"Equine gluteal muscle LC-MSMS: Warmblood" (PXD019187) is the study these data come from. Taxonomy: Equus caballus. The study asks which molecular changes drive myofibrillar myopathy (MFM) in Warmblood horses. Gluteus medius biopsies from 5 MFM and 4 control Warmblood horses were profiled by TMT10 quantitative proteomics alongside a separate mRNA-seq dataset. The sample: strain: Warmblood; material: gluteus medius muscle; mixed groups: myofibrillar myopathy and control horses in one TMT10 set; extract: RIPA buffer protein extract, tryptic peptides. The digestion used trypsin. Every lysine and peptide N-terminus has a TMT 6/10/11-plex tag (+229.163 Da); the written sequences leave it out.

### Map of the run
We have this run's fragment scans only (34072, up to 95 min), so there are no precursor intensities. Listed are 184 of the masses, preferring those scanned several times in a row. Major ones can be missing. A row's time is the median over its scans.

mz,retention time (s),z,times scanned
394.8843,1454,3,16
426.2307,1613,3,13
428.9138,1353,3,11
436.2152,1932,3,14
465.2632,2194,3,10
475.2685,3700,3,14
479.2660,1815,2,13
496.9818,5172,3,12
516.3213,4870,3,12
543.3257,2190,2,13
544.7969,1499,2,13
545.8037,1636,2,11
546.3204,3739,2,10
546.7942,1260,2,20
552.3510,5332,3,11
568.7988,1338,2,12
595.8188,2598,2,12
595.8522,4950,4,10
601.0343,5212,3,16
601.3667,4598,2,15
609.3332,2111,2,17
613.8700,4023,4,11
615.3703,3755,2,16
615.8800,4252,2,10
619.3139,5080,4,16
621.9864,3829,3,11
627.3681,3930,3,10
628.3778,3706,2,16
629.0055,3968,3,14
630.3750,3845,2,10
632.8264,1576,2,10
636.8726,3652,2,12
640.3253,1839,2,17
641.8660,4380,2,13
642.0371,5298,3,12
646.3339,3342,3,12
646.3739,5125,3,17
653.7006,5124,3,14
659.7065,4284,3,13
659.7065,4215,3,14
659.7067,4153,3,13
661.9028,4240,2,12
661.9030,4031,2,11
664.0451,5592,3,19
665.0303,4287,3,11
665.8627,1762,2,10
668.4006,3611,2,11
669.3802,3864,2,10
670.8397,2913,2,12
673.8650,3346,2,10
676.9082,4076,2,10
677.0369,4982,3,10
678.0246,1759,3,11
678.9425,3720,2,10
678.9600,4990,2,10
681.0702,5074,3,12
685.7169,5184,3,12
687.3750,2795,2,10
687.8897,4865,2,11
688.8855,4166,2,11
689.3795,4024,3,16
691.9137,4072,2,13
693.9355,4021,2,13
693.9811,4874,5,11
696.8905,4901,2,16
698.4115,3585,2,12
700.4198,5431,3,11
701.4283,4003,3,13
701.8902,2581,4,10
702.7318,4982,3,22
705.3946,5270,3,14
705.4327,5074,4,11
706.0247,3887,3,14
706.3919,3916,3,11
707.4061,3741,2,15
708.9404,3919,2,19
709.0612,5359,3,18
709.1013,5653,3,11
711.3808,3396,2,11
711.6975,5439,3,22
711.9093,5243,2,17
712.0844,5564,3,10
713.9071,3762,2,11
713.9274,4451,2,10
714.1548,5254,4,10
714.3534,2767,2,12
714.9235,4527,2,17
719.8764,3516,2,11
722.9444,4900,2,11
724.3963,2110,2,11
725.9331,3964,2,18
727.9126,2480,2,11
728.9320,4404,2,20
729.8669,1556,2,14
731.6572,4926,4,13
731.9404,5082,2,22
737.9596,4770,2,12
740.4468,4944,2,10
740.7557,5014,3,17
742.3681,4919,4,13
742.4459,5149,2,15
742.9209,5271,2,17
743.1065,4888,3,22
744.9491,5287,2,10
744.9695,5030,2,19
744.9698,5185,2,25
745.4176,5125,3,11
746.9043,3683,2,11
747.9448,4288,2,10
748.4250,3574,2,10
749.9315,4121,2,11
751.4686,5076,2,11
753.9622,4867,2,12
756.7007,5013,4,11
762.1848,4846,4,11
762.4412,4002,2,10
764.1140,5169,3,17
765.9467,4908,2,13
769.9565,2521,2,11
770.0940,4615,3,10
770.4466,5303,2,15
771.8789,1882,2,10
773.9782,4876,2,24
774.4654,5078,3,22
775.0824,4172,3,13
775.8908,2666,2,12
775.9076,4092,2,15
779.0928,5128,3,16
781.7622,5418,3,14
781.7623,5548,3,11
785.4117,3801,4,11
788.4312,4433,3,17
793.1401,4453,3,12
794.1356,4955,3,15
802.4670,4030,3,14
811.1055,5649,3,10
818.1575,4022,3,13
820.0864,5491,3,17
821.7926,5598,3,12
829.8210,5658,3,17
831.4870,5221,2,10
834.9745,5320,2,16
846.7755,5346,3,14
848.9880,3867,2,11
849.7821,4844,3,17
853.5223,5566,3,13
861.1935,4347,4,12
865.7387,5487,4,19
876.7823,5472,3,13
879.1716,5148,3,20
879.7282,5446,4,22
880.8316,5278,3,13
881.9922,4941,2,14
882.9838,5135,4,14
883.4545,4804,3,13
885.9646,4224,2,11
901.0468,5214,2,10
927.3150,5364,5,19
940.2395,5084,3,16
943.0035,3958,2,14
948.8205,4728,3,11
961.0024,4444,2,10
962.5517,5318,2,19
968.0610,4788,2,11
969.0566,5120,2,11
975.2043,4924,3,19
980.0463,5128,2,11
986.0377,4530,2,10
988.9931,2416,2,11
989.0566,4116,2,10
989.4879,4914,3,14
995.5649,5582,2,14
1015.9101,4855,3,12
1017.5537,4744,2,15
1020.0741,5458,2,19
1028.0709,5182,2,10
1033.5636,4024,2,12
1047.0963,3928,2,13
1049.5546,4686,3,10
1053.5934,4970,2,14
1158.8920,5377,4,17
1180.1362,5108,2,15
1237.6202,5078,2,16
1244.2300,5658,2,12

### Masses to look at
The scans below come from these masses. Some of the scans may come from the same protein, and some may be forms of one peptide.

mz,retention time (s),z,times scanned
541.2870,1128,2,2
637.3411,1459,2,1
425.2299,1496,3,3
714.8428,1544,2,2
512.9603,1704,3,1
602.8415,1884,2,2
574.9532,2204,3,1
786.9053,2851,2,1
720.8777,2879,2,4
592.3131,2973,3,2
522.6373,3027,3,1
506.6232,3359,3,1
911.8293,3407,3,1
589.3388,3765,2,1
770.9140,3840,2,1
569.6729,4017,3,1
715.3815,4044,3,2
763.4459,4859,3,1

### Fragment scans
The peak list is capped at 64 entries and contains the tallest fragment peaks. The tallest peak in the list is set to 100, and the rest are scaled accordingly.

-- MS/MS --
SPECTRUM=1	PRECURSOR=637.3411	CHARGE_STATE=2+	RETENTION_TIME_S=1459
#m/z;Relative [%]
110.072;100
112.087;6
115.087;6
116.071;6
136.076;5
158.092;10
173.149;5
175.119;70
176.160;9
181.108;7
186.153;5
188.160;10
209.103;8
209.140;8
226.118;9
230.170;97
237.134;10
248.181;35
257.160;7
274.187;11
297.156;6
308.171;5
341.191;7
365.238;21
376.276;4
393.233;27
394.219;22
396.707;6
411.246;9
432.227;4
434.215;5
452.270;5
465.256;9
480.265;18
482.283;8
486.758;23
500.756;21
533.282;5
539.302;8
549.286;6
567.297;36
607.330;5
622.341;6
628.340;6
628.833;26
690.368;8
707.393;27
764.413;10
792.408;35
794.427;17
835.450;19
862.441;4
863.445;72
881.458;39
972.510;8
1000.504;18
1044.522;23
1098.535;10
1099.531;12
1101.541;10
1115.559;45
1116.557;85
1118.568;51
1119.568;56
Best hit: YSSPQAHVR [confident, 99%]
Source protein: Titin (TTN, A0A9L0SSX3)
Peaks accounted for:
110.072  imm. H
112.087  imm. R-NH3
136.076  imm. Y
158.092  y1-NH3+
175.119  y1+
181.108  int AH-CO
209.103  int AH
209.140  int HV-CO
226.118  int PQ
230.170  whole tag
237.134  int HV
257.160  y2-NH3+
274.187  y2+
297.156  int PQA
308.171  int AHV
365.238  a1+
393.233  b1+
394.219  y3-NH3+
411.246  y3+
432.227  y8-H2O++
434.215  int PQAH
452.270  a2+
465.256  y4-NH3+
480.265  b2+
482.283  y4+
500.756  b7++
533.282  int PQAHV
539.302  a3+
549.286  b3-H2O+
567.297  b3+
628.340  prec-H2O++
628.833  prec-NH3++
690.368  y6-NH3+
707.393  y6+
764.413  a5+
792.408  b5+
794.427  y7+
835.450  a6+
863.445  b6+
881.458  y8+
972.510  a7+
1000.504  b7+

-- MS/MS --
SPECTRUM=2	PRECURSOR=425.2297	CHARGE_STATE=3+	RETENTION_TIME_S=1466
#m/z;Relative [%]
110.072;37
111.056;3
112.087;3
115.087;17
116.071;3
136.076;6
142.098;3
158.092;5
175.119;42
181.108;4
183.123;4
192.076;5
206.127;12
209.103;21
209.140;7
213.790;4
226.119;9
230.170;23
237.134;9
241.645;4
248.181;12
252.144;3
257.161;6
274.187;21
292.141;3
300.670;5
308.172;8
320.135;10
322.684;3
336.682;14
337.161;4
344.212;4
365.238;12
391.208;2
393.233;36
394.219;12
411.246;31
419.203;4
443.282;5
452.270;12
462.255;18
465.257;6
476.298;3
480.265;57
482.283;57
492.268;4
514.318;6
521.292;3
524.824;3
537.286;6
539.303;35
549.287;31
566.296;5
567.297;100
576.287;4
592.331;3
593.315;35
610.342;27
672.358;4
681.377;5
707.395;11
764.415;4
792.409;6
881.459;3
The same neutral mass as scan 1, at another charge and at about the same time. Shared peaks include that scan's b3+, b5+, y1+, y2+, y3+, y4+, y6+ and y8+.
Best hit: YSSPQAHVR [confident, 99%]
Source protein: Titin (TTN, A0A9L0SSX3)
Peaks accounted for:
110.072  imm. H
112.087  imm. R-NH3
136.076  imm. Y
158.092  y1-NH3+
175.119  y1+
181.108  int AH-CO
206.127  y3++
209.103  int AH
209.140  int HV-CO
226.119  int PQ
230.170  whole tag
237.134  int HV
241.645  y4++
257.161  y2-NH3+
274.187  y2+
308.172  int AHV
337.161  int QAH
365.238  a1+
393.233  b1+
394.219  y3-NH3+
411.246  y3+
452.270  a2+
462.255  b2-H2O+
465.257  y4-NH3+
480.265  b2+
482.283  y4+
539.303  a3+
549.287  b3-H2O+
567.297  b3+
593.315  y5-NH3+
610.342  y5+
707.395  y6+
764.415  a5+
792.409  b5+
881.459  y8+

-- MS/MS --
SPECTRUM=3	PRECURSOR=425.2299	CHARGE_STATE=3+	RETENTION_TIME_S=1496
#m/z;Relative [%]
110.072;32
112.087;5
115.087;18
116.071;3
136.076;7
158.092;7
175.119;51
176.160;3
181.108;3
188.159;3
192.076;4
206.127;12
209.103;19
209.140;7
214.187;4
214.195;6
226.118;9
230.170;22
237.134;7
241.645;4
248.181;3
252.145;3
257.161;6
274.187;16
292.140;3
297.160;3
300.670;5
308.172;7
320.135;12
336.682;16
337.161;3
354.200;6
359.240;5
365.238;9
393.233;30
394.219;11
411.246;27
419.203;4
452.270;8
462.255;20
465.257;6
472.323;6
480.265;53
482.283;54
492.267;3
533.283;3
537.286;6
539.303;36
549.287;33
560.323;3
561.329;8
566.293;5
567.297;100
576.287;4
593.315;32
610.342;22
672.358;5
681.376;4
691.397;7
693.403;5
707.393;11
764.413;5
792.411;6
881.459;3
Same neutral mass as scan 1, at another charge. Shared peaks include scan 1's b3+, b5+, y1+, y2+, y3+, y4+, y6+ and y8+.
Best hit: YSSPQAHVR [confident, 99%]
Source protein: Titin (TTN, A0A9L0SSX3)
Peaks accounted for:
110.072  imm. H
112.087  imm. R-NH3
136.076  imm. Y
158.092  y1-NH3+
175.119  y1+
181.108  int AH-CO
206.127  y3++
209.103  int AH
209.140  int HV-CO
226.118  int PQ
230.170  whole tag
237.134  int HV
241.645  y4++
257.161  y2-NH3+
274.187  y2+
297.160  y5-NH3++
308.172  int AHV
337.161  int QAH
354.200  y6++
365.238  a1+
393.233  b1+
394.219  y3-NH3+
411.246  y3+
452.270  a2+
462.255  b2-H2O+
465.257  y4-NH3+
480.265  b2+
482.283  y4+
533.283  int PQAHV
539.303  a3+
549.287  b3-H2O+
567.297  b3+
593.315  y5-NH3+
610.342  y5+
707.393  y6+
764.413  a5+
792.411  b5+
881.459  y8+

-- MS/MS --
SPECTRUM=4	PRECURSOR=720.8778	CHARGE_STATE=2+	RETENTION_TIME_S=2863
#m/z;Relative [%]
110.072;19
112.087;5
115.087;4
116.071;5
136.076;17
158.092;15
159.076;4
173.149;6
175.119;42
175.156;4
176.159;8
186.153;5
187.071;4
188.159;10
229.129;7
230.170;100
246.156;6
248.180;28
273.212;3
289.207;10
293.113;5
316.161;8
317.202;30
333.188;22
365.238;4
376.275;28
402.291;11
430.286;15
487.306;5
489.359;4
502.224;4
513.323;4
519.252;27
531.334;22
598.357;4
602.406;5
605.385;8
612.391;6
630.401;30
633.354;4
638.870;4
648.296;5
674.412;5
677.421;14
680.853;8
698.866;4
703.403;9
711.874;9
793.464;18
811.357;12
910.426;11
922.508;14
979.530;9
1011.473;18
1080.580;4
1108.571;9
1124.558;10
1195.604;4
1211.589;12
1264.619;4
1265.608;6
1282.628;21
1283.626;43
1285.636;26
Best hit: SITVYEGESAR [confident, 99%]
Source protein: Titin (TTN, A0A9L0SSX3)
Peaks accounted for:
112.087  imm. R-NH3
136.076  imm. Y
158.092  y1-NH3+
159.076  int SA
175.119  y1+
187.071  int EG
229.129  y2-NH3+
230.170  whole tag
246.156  y2+
289.207  a1+
293.113  int YE
316.161  y3-NH3+
317.202  b1+
333.188  y3+
402.291  a2+
430.286  b2+
502.224  y5-NH3+
513.323  b3-H2O+
519.252  y5+
531.334  b3+
602.406  a4+
612.391  b4-H2O+
630.401  b4+
648.296  y6+
711.874  prec-H2O++
793.464  b5+
811.357  y7+
910.426  y8+
922.508  b6+
979.530  b7+
1011.473  y9+
1080.580  a8+
1108.571  b8+
1124.558  y10+
1195.604  b9+

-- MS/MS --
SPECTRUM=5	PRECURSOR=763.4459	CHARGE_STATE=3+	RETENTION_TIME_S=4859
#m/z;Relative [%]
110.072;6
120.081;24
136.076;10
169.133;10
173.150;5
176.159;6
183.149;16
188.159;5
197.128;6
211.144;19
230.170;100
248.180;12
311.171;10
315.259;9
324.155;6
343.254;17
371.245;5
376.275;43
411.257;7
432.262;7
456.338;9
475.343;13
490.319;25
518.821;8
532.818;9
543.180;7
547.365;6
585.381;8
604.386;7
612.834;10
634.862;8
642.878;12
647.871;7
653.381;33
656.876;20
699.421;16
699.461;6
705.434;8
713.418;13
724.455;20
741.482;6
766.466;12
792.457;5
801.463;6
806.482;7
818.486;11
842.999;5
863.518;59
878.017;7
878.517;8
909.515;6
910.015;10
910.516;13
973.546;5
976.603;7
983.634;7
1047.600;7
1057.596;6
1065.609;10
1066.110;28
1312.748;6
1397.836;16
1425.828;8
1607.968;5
Best hit: LLERPPEFTLPLYNK [confident, 99%]
Source protein: Titin (TTN, A0A9L0SSX3)
Peaks accounted for:
120.081  imm. F
136.076  imm. Y
183.149  int LP-CO
211.144  int LP
230.170  whole tag
315.259  a1+
324.155  int PPE
343.254  b1+
371.245  b4++
376.275  y1+
411.257  b5-NH3++
432.262  y5++
456.338  b2+
490.319  y2+
532.818  b7++
585.381  b3+
647.871  b9-H2O++
653.381  y3+
656.876  b9++
713.418  b10++
724.455  b4-NH3+
741.482  b4+
766.466  y4+
818.486  b12++
863.518  y5+
973.546  y14++
976.603  y6+
1047.600  b7-NH3+
1312.748  b9+
1397.836  a10+
1425.828  b10+

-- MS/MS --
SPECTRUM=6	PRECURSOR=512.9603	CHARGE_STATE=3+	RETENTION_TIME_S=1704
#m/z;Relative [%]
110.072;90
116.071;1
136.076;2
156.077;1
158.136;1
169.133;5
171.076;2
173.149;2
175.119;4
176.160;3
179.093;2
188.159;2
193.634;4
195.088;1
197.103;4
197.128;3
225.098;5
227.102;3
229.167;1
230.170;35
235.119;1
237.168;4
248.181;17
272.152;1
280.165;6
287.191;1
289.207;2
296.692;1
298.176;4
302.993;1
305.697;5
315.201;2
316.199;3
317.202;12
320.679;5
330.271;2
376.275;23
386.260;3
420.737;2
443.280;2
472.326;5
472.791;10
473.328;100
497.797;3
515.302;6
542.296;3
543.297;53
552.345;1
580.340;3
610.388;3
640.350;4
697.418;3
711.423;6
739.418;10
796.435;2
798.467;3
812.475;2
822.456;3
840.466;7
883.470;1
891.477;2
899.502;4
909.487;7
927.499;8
Best hit: SPEPVTSHPK [confident, 99%]
Source protein: Titin (TTN, A0A9L0SSX3)
Peaks accounted for:
110.072  imm. H
169.133  int PV-CO
197.103  int SH-CO
197.128  int PV
225.098  int SH
227.102  int PE
230.170  whole tag
235.119  int HP
237.168  y2++
280.165  int PVT-H2O
289.207  a1+
298.176  int PVT
305.697  y3++
317.202  b1+
376.275  y1+
386.260  a2+
473.328  y2+
497.797  y7++
515.302  a3+
543.297  b3+
610.388  y3+
640.350  b4+
697.418  y4+
711.423  a5+
739.418  b5+
798.467  y5+
812.475  a6+
822.456  b6-H2O+
840.466  b6+
899.502  a7+
909.487  b7-H2O+
927.499  b7+

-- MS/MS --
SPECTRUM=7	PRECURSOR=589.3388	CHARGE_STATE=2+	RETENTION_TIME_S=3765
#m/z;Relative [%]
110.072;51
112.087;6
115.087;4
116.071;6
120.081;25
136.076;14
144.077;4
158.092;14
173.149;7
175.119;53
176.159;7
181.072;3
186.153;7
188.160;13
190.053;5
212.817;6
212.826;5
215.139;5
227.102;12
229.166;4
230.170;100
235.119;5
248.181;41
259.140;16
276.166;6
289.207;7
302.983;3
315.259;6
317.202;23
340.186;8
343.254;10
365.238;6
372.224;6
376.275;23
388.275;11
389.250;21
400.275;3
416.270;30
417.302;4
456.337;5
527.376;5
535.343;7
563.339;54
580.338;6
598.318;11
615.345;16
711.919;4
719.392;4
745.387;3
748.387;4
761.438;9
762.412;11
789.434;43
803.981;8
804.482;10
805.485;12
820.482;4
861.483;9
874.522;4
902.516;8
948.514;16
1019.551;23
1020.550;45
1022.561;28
Best hit: SVFPELTR [confident, 99%]
Source protein: Titin (TTN, A0A9L0SSX3)
Peaks accounted for:
112.087  imm. R-NH3
120.081  imm. F
158.092  y1-NH3+
175.119  y1+
215.139  int LT
227.102  int PE
230.170  whole tag
259.140  y2-NH3+
276.166  y2+
289.207  a1+
317.202  b1+
340.186  int PEL
372.224  y3-NH3+
388.275  a2+
389.250  y3+
416.270  b2+
535.343  a3+
563.339  b3+
580.338  prec-H2O++
598.318  y5-NH3+
615.345  y5+
745.387  y6-NH3+
761.438  a5+
762.412  y6+
789.434  b5+
861.483  y7+
874.522  a6+
902.516  b6+

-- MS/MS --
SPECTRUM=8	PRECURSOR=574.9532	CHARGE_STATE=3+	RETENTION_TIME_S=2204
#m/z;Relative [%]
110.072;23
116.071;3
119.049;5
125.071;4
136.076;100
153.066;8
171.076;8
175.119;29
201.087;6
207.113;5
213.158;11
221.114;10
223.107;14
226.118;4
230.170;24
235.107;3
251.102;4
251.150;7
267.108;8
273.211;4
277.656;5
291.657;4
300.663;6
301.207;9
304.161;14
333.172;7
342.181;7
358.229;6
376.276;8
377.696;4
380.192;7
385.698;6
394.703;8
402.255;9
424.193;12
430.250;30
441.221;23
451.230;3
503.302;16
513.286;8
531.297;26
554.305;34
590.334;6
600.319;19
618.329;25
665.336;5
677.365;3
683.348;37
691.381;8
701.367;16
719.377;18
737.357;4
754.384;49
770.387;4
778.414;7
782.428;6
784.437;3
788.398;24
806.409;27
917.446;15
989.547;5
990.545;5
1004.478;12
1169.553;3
Best hit: AETSTSYAELHER [confident, 99%]
Source protein: Titin (TTN, A0A9L0SSX3)
Peaks accounted for:
110.072  imm. H
136.076  imm. Y
175.119  y1+
201.087  int AE
207.113  int YA-CO
221.114  y3++
223.107  int SY-CO
230.170  whole tag
235.107  int YA
251.102  int SY
251.150  int LH
267.108  int HE
273.211  a1+
277.656  y4++
301.207  b1+
304.161  y2+
333.172  y5-H2O++
342.181  y5++
377.696  y6++
380.192  int ELH
402.255  a2+
424.193  y3-NH3+
430.250  b2+
441.221  y3+
451.230  int AELH
503.302  a3+
513.286  b3-H2O+
531.297  b3+
554.305  y4+
590.334  a4+
600.319  b4-H2O+
618.329  b4+
665.336  y5-H2O+
683.348  y5+
691.381  a5+
701.367  b5-H2O+
719.377  b5+
737.357  y6-NH3+
754.384  y6+
778.414  a6+
788.398  b6-H2O+
806.409  b6+
917.446  y7+
1004.478  y8+
1169.553  b9+

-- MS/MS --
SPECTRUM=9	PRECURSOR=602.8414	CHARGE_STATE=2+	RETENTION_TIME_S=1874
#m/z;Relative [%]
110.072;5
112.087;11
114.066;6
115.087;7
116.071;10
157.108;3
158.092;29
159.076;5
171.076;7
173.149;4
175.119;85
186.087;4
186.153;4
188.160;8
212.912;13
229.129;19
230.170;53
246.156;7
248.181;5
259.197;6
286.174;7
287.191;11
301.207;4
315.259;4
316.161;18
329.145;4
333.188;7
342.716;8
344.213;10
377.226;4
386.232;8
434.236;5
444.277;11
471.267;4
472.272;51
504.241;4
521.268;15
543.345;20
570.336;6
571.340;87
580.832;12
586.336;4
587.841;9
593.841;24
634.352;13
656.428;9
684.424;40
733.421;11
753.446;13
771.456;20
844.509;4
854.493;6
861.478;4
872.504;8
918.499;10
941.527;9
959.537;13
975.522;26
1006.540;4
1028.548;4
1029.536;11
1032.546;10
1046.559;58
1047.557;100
Best hit: GGQVISTSAR [confident, 99%]
Source protein: Titin (TTN, A0A9L0SSX3)
Peaks accounted for:
112.087  imm. R-NH3
157.108  y1-H2O+
158.092  y1-NH3+
159.076  int SA
175.119  y1+
186.087  int GQ
229.129  y2-NH3+
230.170  whole tag
246.156  y2+
259.197  a1+
287.191  b1+
316.161  y3-NH3+
333.188  y3+
344.213  b2+
434.236  y4+
444.277  a3+
472.272  b3+
504.241  y5-NH3+
521.268  y5+
543.345  a4+
571.340  b4+
593.841  prec-H2O++
634.352  y6+
656.428  a5+
684.424  b5+
733.421  y7+
753.446  b6-H2O+
771.456  b6+
844.509  a7+
854.493  b7-H2O+
861.478  y8+
872.504  b7+
918.499  y9+
941.527  b8-H2O+
959.537  b8+

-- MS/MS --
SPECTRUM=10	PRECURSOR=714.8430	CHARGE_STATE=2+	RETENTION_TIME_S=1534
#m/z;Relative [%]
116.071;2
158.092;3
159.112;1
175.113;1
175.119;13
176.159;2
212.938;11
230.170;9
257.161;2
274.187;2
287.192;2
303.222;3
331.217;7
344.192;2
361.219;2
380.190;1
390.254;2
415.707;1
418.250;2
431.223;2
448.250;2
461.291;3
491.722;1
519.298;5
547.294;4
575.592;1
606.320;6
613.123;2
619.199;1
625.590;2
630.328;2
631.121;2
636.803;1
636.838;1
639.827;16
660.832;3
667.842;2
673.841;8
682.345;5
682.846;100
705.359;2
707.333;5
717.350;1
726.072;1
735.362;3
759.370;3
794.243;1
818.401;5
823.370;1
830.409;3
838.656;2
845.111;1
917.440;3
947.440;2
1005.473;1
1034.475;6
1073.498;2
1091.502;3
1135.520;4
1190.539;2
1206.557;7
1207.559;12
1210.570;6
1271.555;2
Best hit: TSEM[+15.9949]EASSSVR [confident, 99%]
Source protein: Titin (TTN, A0A9L0SSX3)
Peaks accounted for:
158.092  y1-NH3+
175.119  y1+
230.170  whole tag
257.161  y2-NH3+
274.187  y2+
303.222  a1+
331.217  b1+
344.192  y3-NH3+
361.219  y3+
390.254  a2+
418.250  b2+
431.223  y4-NH3+
448.250  y4+
519.298  a3+
547.294  b3+
606.320  y6+
630.328  b4-CH4SO+
682.846  prec-CH4SO++
717.350  y7-H2O+
735.362  y7+
759.370  b5-CH4SO+
818.401  y8-CH4SO+
823.370  b5+
830.409  b6-CH4SO+
917.440  b7-CH4SO+
947.440  y9-CH4SO+
1034.475  y10-CH4SO+
1091.502  b9-CH4SO+

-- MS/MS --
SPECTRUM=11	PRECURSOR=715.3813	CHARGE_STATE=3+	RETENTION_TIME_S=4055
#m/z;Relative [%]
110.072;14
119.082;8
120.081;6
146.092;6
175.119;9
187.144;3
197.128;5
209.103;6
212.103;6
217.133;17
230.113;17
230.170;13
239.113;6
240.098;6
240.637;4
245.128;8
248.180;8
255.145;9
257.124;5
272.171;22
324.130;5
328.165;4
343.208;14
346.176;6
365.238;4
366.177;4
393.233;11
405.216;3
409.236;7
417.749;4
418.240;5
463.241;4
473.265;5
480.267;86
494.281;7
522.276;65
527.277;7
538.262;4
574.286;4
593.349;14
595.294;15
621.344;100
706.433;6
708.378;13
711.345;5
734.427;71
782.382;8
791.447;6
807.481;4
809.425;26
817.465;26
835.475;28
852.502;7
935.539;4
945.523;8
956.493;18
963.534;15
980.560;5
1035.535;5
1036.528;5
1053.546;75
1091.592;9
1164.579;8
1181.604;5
Best hit: YEVLTQQPFTLDHAPR [confident, 99%]
Source protein: Titin (TTN, A0A9L0SSX3)
Peaks accounted for:
110.072  imm. H
120.081  imm. F
175.119  y1+
209.103  int HA
212.103  int TQ-H2O
217.133  int PF-CO
230.113  int TQ
230.170  whole tag
240.637  y4++
245.128  int PF
255.145  y2-NH3+
257.124  int QQ
272.171  y2+
324.130  int DHA
343.208  y3+
346.176  y6-NH3++
365.238  a1+
366.177  int LDH
393.233  b1+
405.216  y7++
463.241  y4-NH3+
480.267  y4+
494.281  a2+
522.276  b2+
527.277  y9++
574.286  int PFTLD
593.349  a3+
595.294  y5+
621.344  b3+
706.433  a4+
708.378  y6+
711.345  int PFTLDH
734.427  b4+
807.481  a5+
809.425  y7+
817.465  b5-H2O+
835.475  b5+
935.539  a6+
945.523  b6-H2O+
956.493  y8+
963.534  b6+
1035.535  y9-H2O+
1036.528  y9-NH3+
1053.546  y9+
1091.592  b7+
1164.579  y10-NH3+
1181.604  y10+

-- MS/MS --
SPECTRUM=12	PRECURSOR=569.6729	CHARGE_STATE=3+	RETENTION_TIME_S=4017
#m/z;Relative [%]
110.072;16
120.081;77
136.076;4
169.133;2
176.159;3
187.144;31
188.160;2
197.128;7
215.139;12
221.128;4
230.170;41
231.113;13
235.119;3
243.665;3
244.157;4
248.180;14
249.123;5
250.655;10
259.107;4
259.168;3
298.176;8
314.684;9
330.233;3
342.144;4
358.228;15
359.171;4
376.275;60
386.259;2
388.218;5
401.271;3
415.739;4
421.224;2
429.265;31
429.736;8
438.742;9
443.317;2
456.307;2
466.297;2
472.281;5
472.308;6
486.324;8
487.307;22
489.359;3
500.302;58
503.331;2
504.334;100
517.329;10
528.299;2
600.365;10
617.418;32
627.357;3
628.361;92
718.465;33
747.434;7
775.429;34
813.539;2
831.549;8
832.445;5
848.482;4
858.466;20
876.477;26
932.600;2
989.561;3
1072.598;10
Best hit: QAAQFTLTIQK [confident, 99%]
Source protein: Titin (TTN, A0A9L0SSX3)
Peaks accounted for:
120.081  imm. F
187.144  int TL-CO
197.128  int TL-H2O
215.139  int TL
221.128  int FT-CO
230.170  whole tag
231.113  int FT-H2O
244.157  y2-NH3++
249.123  int FT
330.233  a1+
358.228  b1+
376.275  y1+
401.271  a2+
429.265  b2+
472.308  a3+
486.324  y2-H2O+
487.307  y2-NH3+
500.302  b3+
504.334  y2+
600.365  a4+
617.418  y3+
628.361  b4+
718.465  y4+
747.434  a5+
775.429  b5+
813.539  y5-H2O+
831.549  y5+
848.482  a6+
858.466  b6-H2O+
876.477  b6+
932.600  y6+
989.561  b7+
1072.598  b8-H2O+

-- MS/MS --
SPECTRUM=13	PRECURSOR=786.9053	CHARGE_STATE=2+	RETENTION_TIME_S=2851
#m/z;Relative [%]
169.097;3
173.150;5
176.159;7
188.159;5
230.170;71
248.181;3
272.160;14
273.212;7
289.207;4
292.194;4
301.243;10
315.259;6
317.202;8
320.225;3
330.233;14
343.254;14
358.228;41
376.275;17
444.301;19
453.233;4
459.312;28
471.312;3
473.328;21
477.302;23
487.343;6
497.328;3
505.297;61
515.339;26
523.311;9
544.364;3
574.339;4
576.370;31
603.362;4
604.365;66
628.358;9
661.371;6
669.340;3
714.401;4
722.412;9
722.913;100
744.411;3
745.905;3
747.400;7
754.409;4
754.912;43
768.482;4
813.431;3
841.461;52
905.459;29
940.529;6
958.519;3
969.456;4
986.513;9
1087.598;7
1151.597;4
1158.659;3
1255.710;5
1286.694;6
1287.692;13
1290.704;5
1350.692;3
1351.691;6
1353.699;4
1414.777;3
Best hit: QFVPM[+15.9949]SDM[+15.9949]K [confident, 99%]
Source protein: Titin (TTN, A0A9L0SSX3)
Peaks accounted for:
230.170  whole tag
330.233  a1+
358.228  b1+
376.275  y1+
459.312  y2-CH4SO+
477.302  a2+
505.297  b2+
523.311  y2+
574.339  y3-CH4SO+
576.370  a3+
604.365  b3+
661.371  y4-CH4SO+
754.912  prec-CH4SO++
905.459  y6-CH4SO+
969.456  y6+
986.513  b7-CH4SO+
1151.597  y8-CH4SO+

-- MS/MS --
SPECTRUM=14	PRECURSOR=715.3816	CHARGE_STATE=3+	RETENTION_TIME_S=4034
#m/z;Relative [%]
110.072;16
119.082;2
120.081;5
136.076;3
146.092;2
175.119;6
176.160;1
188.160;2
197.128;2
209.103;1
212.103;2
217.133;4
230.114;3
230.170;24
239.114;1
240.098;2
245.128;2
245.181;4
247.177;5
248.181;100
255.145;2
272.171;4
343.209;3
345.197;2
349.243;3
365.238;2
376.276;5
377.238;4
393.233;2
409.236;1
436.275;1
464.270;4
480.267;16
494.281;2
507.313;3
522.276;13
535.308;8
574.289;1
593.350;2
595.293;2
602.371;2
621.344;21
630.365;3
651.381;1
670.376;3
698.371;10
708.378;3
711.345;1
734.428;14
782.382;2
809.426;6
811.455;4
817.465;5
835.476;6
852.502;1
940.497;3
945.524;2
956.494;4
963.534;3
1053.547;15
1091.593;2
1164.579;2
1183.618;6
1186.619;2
Same precursor as scan 11 and at about the same time. Shared peaks include scan 11's y2+, y3+, y4+, y5+, y6+, y7+, y8+ and y9+.
Best hit: YEVLTQQPFTLDHAPR [confident, 99%]
Source protein: Titin (TTN, A0A9L0SSX3)
Peaks accounted for:
110.072  imm. H
120.081  imm. F
136.076  imm. Y
175.119  y1+
209.103  int HA
212.103  int TQ-H2O
217.133  int PF-CO
230.114  int TQ
230.170  whole tag
245.128  int PF
255.145  y2-NH3+
272.171  y2+
343.209  y3+
365.238  a1+
393.233  b1+
480.267  y4+
494.281  a2+
522.276  b2+
574.289  int PFTLD
593.350  a3+
595.293  y5+
621.344  b3+
708.378  y6+
711.345  int PFTLDH
734.428  b4+
809.426  y7+
817.465  b5-H2O+
835.476  b5+
945.524  b6-H2O+
956.494  y8+
963.534  b6+
1053.547  y9+
1091.593  b7+
1164.579  y10-NH3+

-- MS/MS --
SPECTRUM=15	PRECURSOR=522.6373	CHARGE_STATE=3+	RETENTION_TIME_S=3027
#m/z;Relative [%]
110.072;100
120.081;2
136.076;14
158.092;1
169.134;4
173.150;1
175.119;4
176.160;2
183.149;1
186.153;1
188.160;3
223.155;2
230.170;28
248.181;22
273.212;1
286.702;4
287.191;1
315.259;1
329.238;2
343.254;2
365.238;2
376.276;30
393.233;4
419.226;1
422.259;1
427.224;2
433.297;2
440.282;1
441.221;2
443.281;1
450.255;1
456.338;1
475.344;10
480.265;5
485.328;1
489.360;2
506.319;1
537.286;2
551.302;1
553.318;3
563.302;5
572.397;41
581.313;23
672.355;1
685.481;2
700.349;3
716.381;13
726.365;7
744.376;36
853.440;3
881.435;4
Best hit: YSTYHIPVK [confident, 99%]
Source protein: Titin (TTN, A0A9L0SSX3)
Peaks accounted for:
110.072  imm. H
136.076  imm. Y
230.170  whole tag
286.702  y3++
365.238  a1+
376.276  y1+
393.233  b1+
441.221  b5++
475.344  y2+
480.265  b2+
537.286  b7-H2O++
553.318  a3+
563.302  b3-H2O+
572.397  y3+
581.313  b3+
685.481  y4+
716.381  a4+
726.365  b4-H2O+
744.376  b4+
853.440  a5+
881.435  b5+

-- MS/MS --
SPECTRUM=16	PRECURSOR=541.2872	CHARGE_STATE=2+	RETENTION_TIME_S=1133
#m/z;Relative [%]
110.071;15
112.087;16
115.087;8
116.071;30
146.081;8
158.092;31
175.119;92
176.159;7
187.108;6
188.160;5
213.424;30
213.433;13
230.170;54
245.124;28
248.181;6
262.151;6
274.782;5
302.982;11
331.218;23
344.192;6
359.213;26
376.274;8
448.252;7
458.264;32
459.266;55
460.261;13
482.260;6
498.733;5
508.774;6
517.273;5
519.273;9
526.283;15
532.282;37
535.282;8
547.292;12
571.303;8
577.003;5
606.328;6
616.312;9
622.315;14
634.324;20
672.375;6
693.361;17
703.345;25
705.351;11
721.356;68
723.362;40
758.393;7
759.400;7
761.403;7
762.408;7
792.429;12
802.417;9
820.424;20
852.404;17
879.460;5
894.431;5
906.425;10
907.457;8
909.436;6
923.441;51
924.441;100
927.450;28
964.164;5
Best hit: ETSSSVSR [confident, 99%]
Source protein: Titin (TTN, A0A9L0SSX3)
Peaks accounted for:
112.087  imm. R-NH3
158.092  y1-NH3+
175.119  y1+
187.108  int SV
230.170  whole tag
245.124  y2-NH3+
262.151  y2+
331.218  a1+
344.192  y3-NH3+
359.213  b1+
448.252  y4+
460.261  b2+
517.273  y5-H2O+
532.282  prec-H2O++
535.282  y5+
547.292  b3+
606.328  a4+
616.312  b4-H2O+
622.315  y6+
634.324  b4+
693.361  a5+
703.345  b5-H2O+
705.351  y7-H2O+
721.356  b5+
723.362  y7+
792.429  a6+
802.417  b6-H2O+
820.424  b6+
879.460  a7+
907.457  b7+

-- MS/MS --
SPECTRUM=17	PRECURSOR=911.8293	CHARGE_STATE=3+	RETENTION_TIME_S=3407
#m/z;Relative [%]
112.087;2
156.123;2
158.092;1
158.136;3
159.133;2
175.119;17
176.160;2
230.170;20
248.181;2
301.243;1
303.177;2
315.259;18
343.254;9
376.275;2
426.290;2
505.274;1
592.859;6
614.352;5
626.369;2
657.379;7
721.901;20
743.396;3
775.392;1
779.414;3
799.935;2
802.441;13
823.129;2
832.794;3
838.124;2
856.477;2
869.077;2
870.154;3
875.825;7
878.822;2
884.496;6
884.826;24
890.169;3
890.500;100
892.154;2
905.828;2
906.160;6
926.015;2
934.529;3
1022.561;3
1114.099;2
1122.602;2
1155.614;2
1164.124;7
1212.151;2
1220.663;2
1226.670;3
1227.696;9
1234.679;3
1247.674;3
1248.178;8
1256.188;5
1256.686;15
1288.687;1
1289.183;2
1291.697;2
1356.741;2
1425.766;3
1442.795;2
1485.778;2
Best hit: IM[+15.9949]AEKEDEELLRPVTTTQR [confident, 99%]
Source protein: Titin (TTN, A0A9L0SSX3)
Peaks accounted for:
112.087  imm. R-NH3
158.092  y1-NH3+
175.119  y1+
230.170  whole tag
303.177  y2+
315.259  a1+
343.254  b1+
426.290  b2-CH4SO+
505.274  y4+
592.859  y10++
626.369  b4-CH4SO+
657.379  y11++
721.901  y12++
775.392  b9++
779.414  y13++
802.441  y7+
890.500  prec-CH4SO+++
905.828  prec-H2O+++
906.160  prec-NH3+++
1022.561  y15++
1114.099  y17-NH3++
1122.602  y17++
1227.696  b7-CH4SO+
1291.697  b7+
1356.741  b8-CH4SO+
1425.766  y12-NH3+
1442.795  y12+
1485.778  b9-CH4SO+

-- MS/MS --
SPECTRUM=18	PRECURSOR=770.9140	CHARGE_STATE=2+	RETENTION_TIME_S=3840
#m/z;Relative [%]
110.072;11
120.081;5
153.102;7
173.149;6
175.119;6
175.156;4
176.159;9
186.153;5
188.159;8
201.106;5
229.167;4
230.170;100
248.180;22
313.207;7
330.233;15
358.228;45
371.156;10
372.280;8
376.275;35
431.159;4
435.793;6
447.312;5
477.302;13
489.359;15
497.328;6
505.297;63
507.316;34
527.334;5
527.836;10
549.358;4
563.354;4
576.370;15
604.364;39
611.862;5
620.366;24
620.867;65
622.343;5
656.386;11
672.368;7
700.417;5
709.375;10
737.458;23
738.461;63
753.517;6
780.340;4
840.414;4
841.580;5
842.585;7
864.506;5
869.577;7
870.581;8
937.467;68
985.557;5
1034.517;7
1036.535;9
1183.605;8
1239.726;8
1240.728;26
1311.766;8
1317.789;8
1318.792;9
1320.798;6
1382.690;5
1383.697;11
Compared with scan 13, the neutral mass is about 31.98 Da lighter. The peaks in common include that scan's b1+, b2+, b3+ and y1+. Moved by the same mass: that scan's y6+ to 937.467.
Best hit: QFVPMSDMK [confident, 99%]
Source protein: Titin (TTN, A0A9L0SSX3)
Peaks accounted for:
120.081  imm. F
230.170  whole tag
330.233  a1+
358.228  b1+
376.275  y1+
431.159  int PMSD
477.302  a2+
505.297  b2+
507.316  y2+
576.370  a3+
604.364  b3+
622.343  y3+
709.375  y4+
840.414  y5+
937.467  y6+
1034.517  b7+
1036.535  y7+
1183.605  y8+

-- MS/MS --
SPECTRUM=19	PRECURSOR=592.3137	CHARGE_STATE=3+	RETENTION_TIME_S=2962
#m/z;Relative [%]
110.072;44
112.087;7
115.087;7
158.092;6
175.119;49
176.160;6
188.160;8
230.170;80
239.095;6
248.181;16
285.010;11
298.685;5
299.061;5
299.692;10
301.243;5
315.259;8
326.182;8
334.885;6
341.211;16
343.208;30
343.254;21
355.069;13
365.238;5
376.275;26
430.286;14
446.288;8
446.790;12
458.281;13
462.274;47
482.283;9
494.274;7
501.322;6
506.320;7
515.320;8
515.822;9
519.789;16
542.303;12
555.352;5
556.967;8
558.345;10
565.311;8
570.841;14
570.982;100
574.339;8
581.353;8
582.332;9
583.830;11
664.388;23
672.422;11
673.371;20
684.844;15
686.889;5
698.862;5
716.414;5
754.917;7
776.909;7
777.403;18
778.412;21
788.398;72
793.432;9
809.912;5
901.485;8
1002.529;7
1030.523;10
Best hit: LSQDDLEM[+15.9949]VRPAR [confident, 99%]
Source protein: Titin (TTN, A0A9L0SSX3)
Peaks accounted for:
112.087  imm. R-NH3
158.092  y1-NH3+
175.119  y1+
230.170  whole tag
299.692  y5++
315.259  a1+
326.182  y3-NH3+
343.208  y3+
343.254  b1+
430.286  b2+
462.274  y8-CH4SO++
482.283  y4-NH3+
494.274  y8++
558.345  b3+
570.982  prec-CH4SO+++
581.353  y5-NH3+
673.371  b4+
788.398  b5+
901.485  b6+
1002.529  a7+
1030.523  b7+

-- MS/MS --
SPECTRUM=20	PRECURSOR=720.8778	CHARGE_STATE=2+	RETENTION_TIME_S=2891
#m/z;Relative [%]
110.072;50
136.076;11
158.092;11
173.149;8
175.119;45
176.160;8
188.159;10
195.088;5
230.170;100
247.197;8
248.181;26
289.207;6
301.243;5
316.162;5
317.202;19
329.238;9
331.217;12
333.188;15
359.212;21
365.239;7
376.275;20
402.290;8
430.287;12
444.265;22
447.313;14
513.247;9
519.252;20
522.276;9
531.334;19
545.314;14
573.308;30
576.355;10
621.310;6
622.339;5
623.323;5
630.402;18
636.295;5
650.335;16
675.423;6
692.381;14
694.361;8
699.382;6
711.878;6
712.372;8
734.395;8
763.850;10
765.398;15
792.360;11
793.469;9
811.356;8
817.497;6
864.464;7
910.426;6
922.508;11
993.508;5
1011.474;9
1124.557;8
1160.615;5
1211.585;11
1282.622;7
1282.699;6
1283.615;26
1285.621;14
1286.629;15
Same precursor as scan 4 and at about the same time. The peaks in common include scan 4's b6+, y1+, y3+, y5+, y7+, y8+, y9+ and y10+.
Best hit: SITVYEGESAR [confident, 99%]
Source protein: Titin (TTN, A0A9L0SSX3)
Peaks accounted for:
136.076  imm. Y
158.092  y1-NH3+
175.119  y1+
230.170  whole tag
289.207  a1+
316.162  y3-NH3+
317.202  b1+
333.188  y3+
402.290  a2+
430.287  b2+
519.252  y5+
531.334  b3+
630.402  b4+
711.878  prec-H2O++
712.372  prec-NH3++
793.469  b5+
811.356  y7+
910.426  y8+
922.508  b6+
1011.474  y9+
1124.557  y10+
Apparently also in the isolation window: EYTAAVEAK (2+), giving y1+ 376.275, y2+ 447.313, b2+ 522.276, y3+ 576.355, b3+ 623.323, y4+ 675.423, b4+ 694.361, b5+ 765.398, y6+ 817.497, b6+ 864.464, b7+ 993.508

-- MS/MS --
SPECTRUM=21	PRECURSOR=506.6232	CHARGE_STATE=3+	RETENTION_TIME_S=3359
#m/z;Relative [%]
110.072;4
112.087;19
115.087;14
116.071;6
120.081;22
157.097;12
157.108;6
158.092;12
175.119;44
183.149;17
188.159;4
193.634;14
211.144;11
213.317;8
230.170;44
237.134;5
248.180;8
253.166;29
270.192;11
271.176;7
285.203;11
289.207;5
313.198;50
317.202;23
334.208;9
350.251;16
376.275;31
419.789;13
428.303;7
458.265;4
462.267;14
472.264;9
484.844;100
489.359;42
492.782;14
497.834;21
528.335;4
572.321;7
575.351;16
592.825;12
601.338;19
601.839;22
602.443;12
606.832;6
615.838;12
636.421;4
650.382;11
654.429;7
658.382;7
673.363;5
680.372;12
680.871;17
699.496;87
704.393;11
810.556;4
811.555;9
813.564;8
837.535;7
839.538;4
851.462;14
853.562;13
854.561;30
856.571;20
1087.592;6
Best hit: SPPRFELSSLR [confident, 99%]
Source protein: Titin (TTN, A0A9L0SSX3)
Peaks accounted for:
112.087  imm. R-NH3
120.081  imm. F
157.108  y1-H2O+
158.092  y1-NH3+
175.119  y1+
230.170  whole tag
270.192  y2-H2O+
271.176  y2-NH3+
289.207  a1+
317.202  b1+
334.208  b4++
462.267  y4+
472.264  b6++
572.321  b8++
575.351  y5+
592.825  y10-NH3++
601.338  y10++
601.839  y10++ M+1
606.832  b9-H2O++
615.838  b9++
650.382  b4-NH3+
704.393  y6+
851.462  y7+
1087.592  y9-NH3+

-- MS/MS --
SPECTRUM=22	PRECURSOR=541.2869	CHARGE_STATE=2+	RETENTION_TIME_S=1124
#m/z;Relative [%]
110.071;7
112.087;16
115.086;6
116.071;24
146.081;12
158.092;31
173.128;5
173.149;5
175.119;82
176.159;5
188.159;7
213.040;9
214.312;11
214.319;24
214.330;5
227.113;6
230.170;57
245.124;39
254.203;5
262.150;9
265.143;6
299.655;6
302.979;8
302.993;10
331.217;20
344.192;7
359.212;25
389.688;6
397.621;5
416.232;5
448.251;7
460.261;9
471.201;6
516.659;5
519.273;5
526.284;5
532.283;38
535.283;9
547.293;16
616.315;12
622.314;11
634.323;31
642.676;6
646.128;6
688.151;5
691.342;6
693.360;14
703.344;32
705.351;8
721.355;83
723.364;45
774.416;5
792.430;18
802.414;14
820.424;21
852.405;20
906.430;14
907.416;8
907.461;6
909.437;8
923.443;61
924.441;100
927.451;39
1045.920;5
The same precursor as scan 16 and at about the same time. Shared peaks include scan 16's b6+, b7+, y1+, y2+, y4+, y5+, y6+ and y7+.
Best hit: ETSSSVSR [confident, 99%]
Source protein: Titin (TTN, A0A9L0SSX3)
Peaks accounted for:
112.087  imm. R-NH3
158.092  y1-NH3+
175.119  y1+
230.170  whole tag
245.124  y2-NH3+
262.150  y2+
331.217  a1+
344.192  y3-NH3+
359.212  b1+
448.251  y4+
460.261  b2+
532.283  prec-H2O++
535.283  y5+
547.293  b3+
616.315  b4-H2O+
622.314  y6+
634.323  b4+
693.360  a5+
703.344  b5-H2O+
705.351  y7-H2O+
721.355  b5+
723.364  y7+
792.430  a6+
802.414  b6-H2O+
820.424  b6+
907.461  b7+

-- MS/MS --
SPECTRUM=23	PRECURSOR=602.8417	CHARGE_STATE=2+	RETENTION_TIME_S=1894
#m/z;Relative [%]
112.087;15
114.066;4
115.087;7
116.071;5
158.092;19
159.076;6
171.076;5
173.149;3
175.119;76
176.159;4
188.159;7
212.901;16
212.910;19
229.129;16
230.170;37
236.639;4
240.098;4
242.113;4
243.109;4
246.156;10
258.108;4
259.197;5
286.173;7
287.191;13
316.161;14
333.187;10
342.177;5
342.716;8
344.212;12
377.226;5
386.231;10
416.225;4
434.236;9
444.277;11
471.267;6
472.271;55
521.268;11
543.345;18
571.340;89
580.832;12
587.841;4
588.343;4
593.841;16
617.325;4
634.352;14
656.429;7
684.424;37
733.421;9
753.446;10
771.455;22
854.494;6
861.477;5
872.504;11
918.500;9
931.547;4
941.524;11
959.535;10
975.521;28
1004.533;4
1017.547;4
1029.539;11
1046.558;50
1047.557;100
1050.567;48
Same precursor as scan 9 and at about the same time. The peaks in common include that scan's y2+, y3+, y4+, y5+, y6+, y7+, y8+ and y9+.
Best hit: GGQVISTSAR [confident, 99%]
Source protein: Titin (TTN, A0A9L0SSX3)
Peaks accounted for:
112.087  imm. R-NH3
158.092  y1-NH3+
159.076  int SA
175.119  y1+
229.129  y2-NH3+
230.170  whole tag
246.156  y2+
259.197  a1+
287.191  b1+
316.161  y3-NH3+
333.187  y3+
344.212  b2+
416.225  y4-H2O+
434.236  y4+
444.277  a3+
472.271  b3+
521.268  y5+
543.345  a4+
571.340  b4+
593.841  prec-H2O++
617.325  y6-NH3+
634.352  y6+
656.429  a5+
684.424  b5+
733.421  y7+
753.446  b6-H2O+
771.455  b6+
854.494  b7-H2O+
861.477  y8+
872.504  b7+
918.500  y9+
941.524  b8-H2O+
959.535  b8+

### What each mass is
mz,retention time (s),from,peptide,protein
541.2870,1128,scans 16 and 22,ETSSSVSR,TTN
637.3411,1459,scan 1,YSSPQAHVR,TTN
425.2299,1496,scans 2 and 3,YSSPQAHVR,TTN
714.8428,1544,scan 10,TSEM[+15.9949]EASSSVR,TTN
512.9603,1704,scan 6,SPEPVTSHPK,TTN
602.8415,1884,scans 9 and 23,GGQVISTSAR,TTN
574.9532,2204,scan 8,AETSTSYAELHER,TTN
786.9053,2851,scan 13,QFVPM[+15.9949]SDM[+15.9949]K,TTN
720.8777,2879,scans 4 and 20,SITVYEGESAR,TTN
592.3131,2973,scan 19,LSQDDLEM[+15.9949]VRPAR,TTN
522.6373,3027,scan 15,YSTYHIPVK,TTN
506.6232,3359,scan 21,SPPRFELSSLR,TTN
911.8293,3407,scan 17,IM[+15.9949]AEKEDEELLRPVTTTQR,TTN
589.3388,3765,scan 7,SVFPELTR,TTN
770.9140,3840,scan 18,QFVPMSDMK,TTN
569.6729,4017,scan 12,QAAQFTLTIQK,TTN
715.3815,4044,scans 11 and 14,YEVLTQQPFTLDHAPR,TTN
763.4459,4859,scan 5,LLERPPEFTLPLYNK,TTN

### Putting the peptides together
- Scans 1, 2, 3, 4, 5, 6, 7, 8, 9, 10, 11, 12, 13, 14, 15, 16, 17, 18, 19, 20, 21, 22 and 23: 16 peptides of Titin (TTN, A0A9L0SSX3). These scans cover residues 31617-31631, 31925-31933, 31988-32000, 32063-32082, 32092-32113, 32128-32146, 32192-32199, 32296-32311, 32419-32426, 32438-32448, 32505-32515, 32533-32542, 32578-32588 and 32623-32632 of its 33401 residues.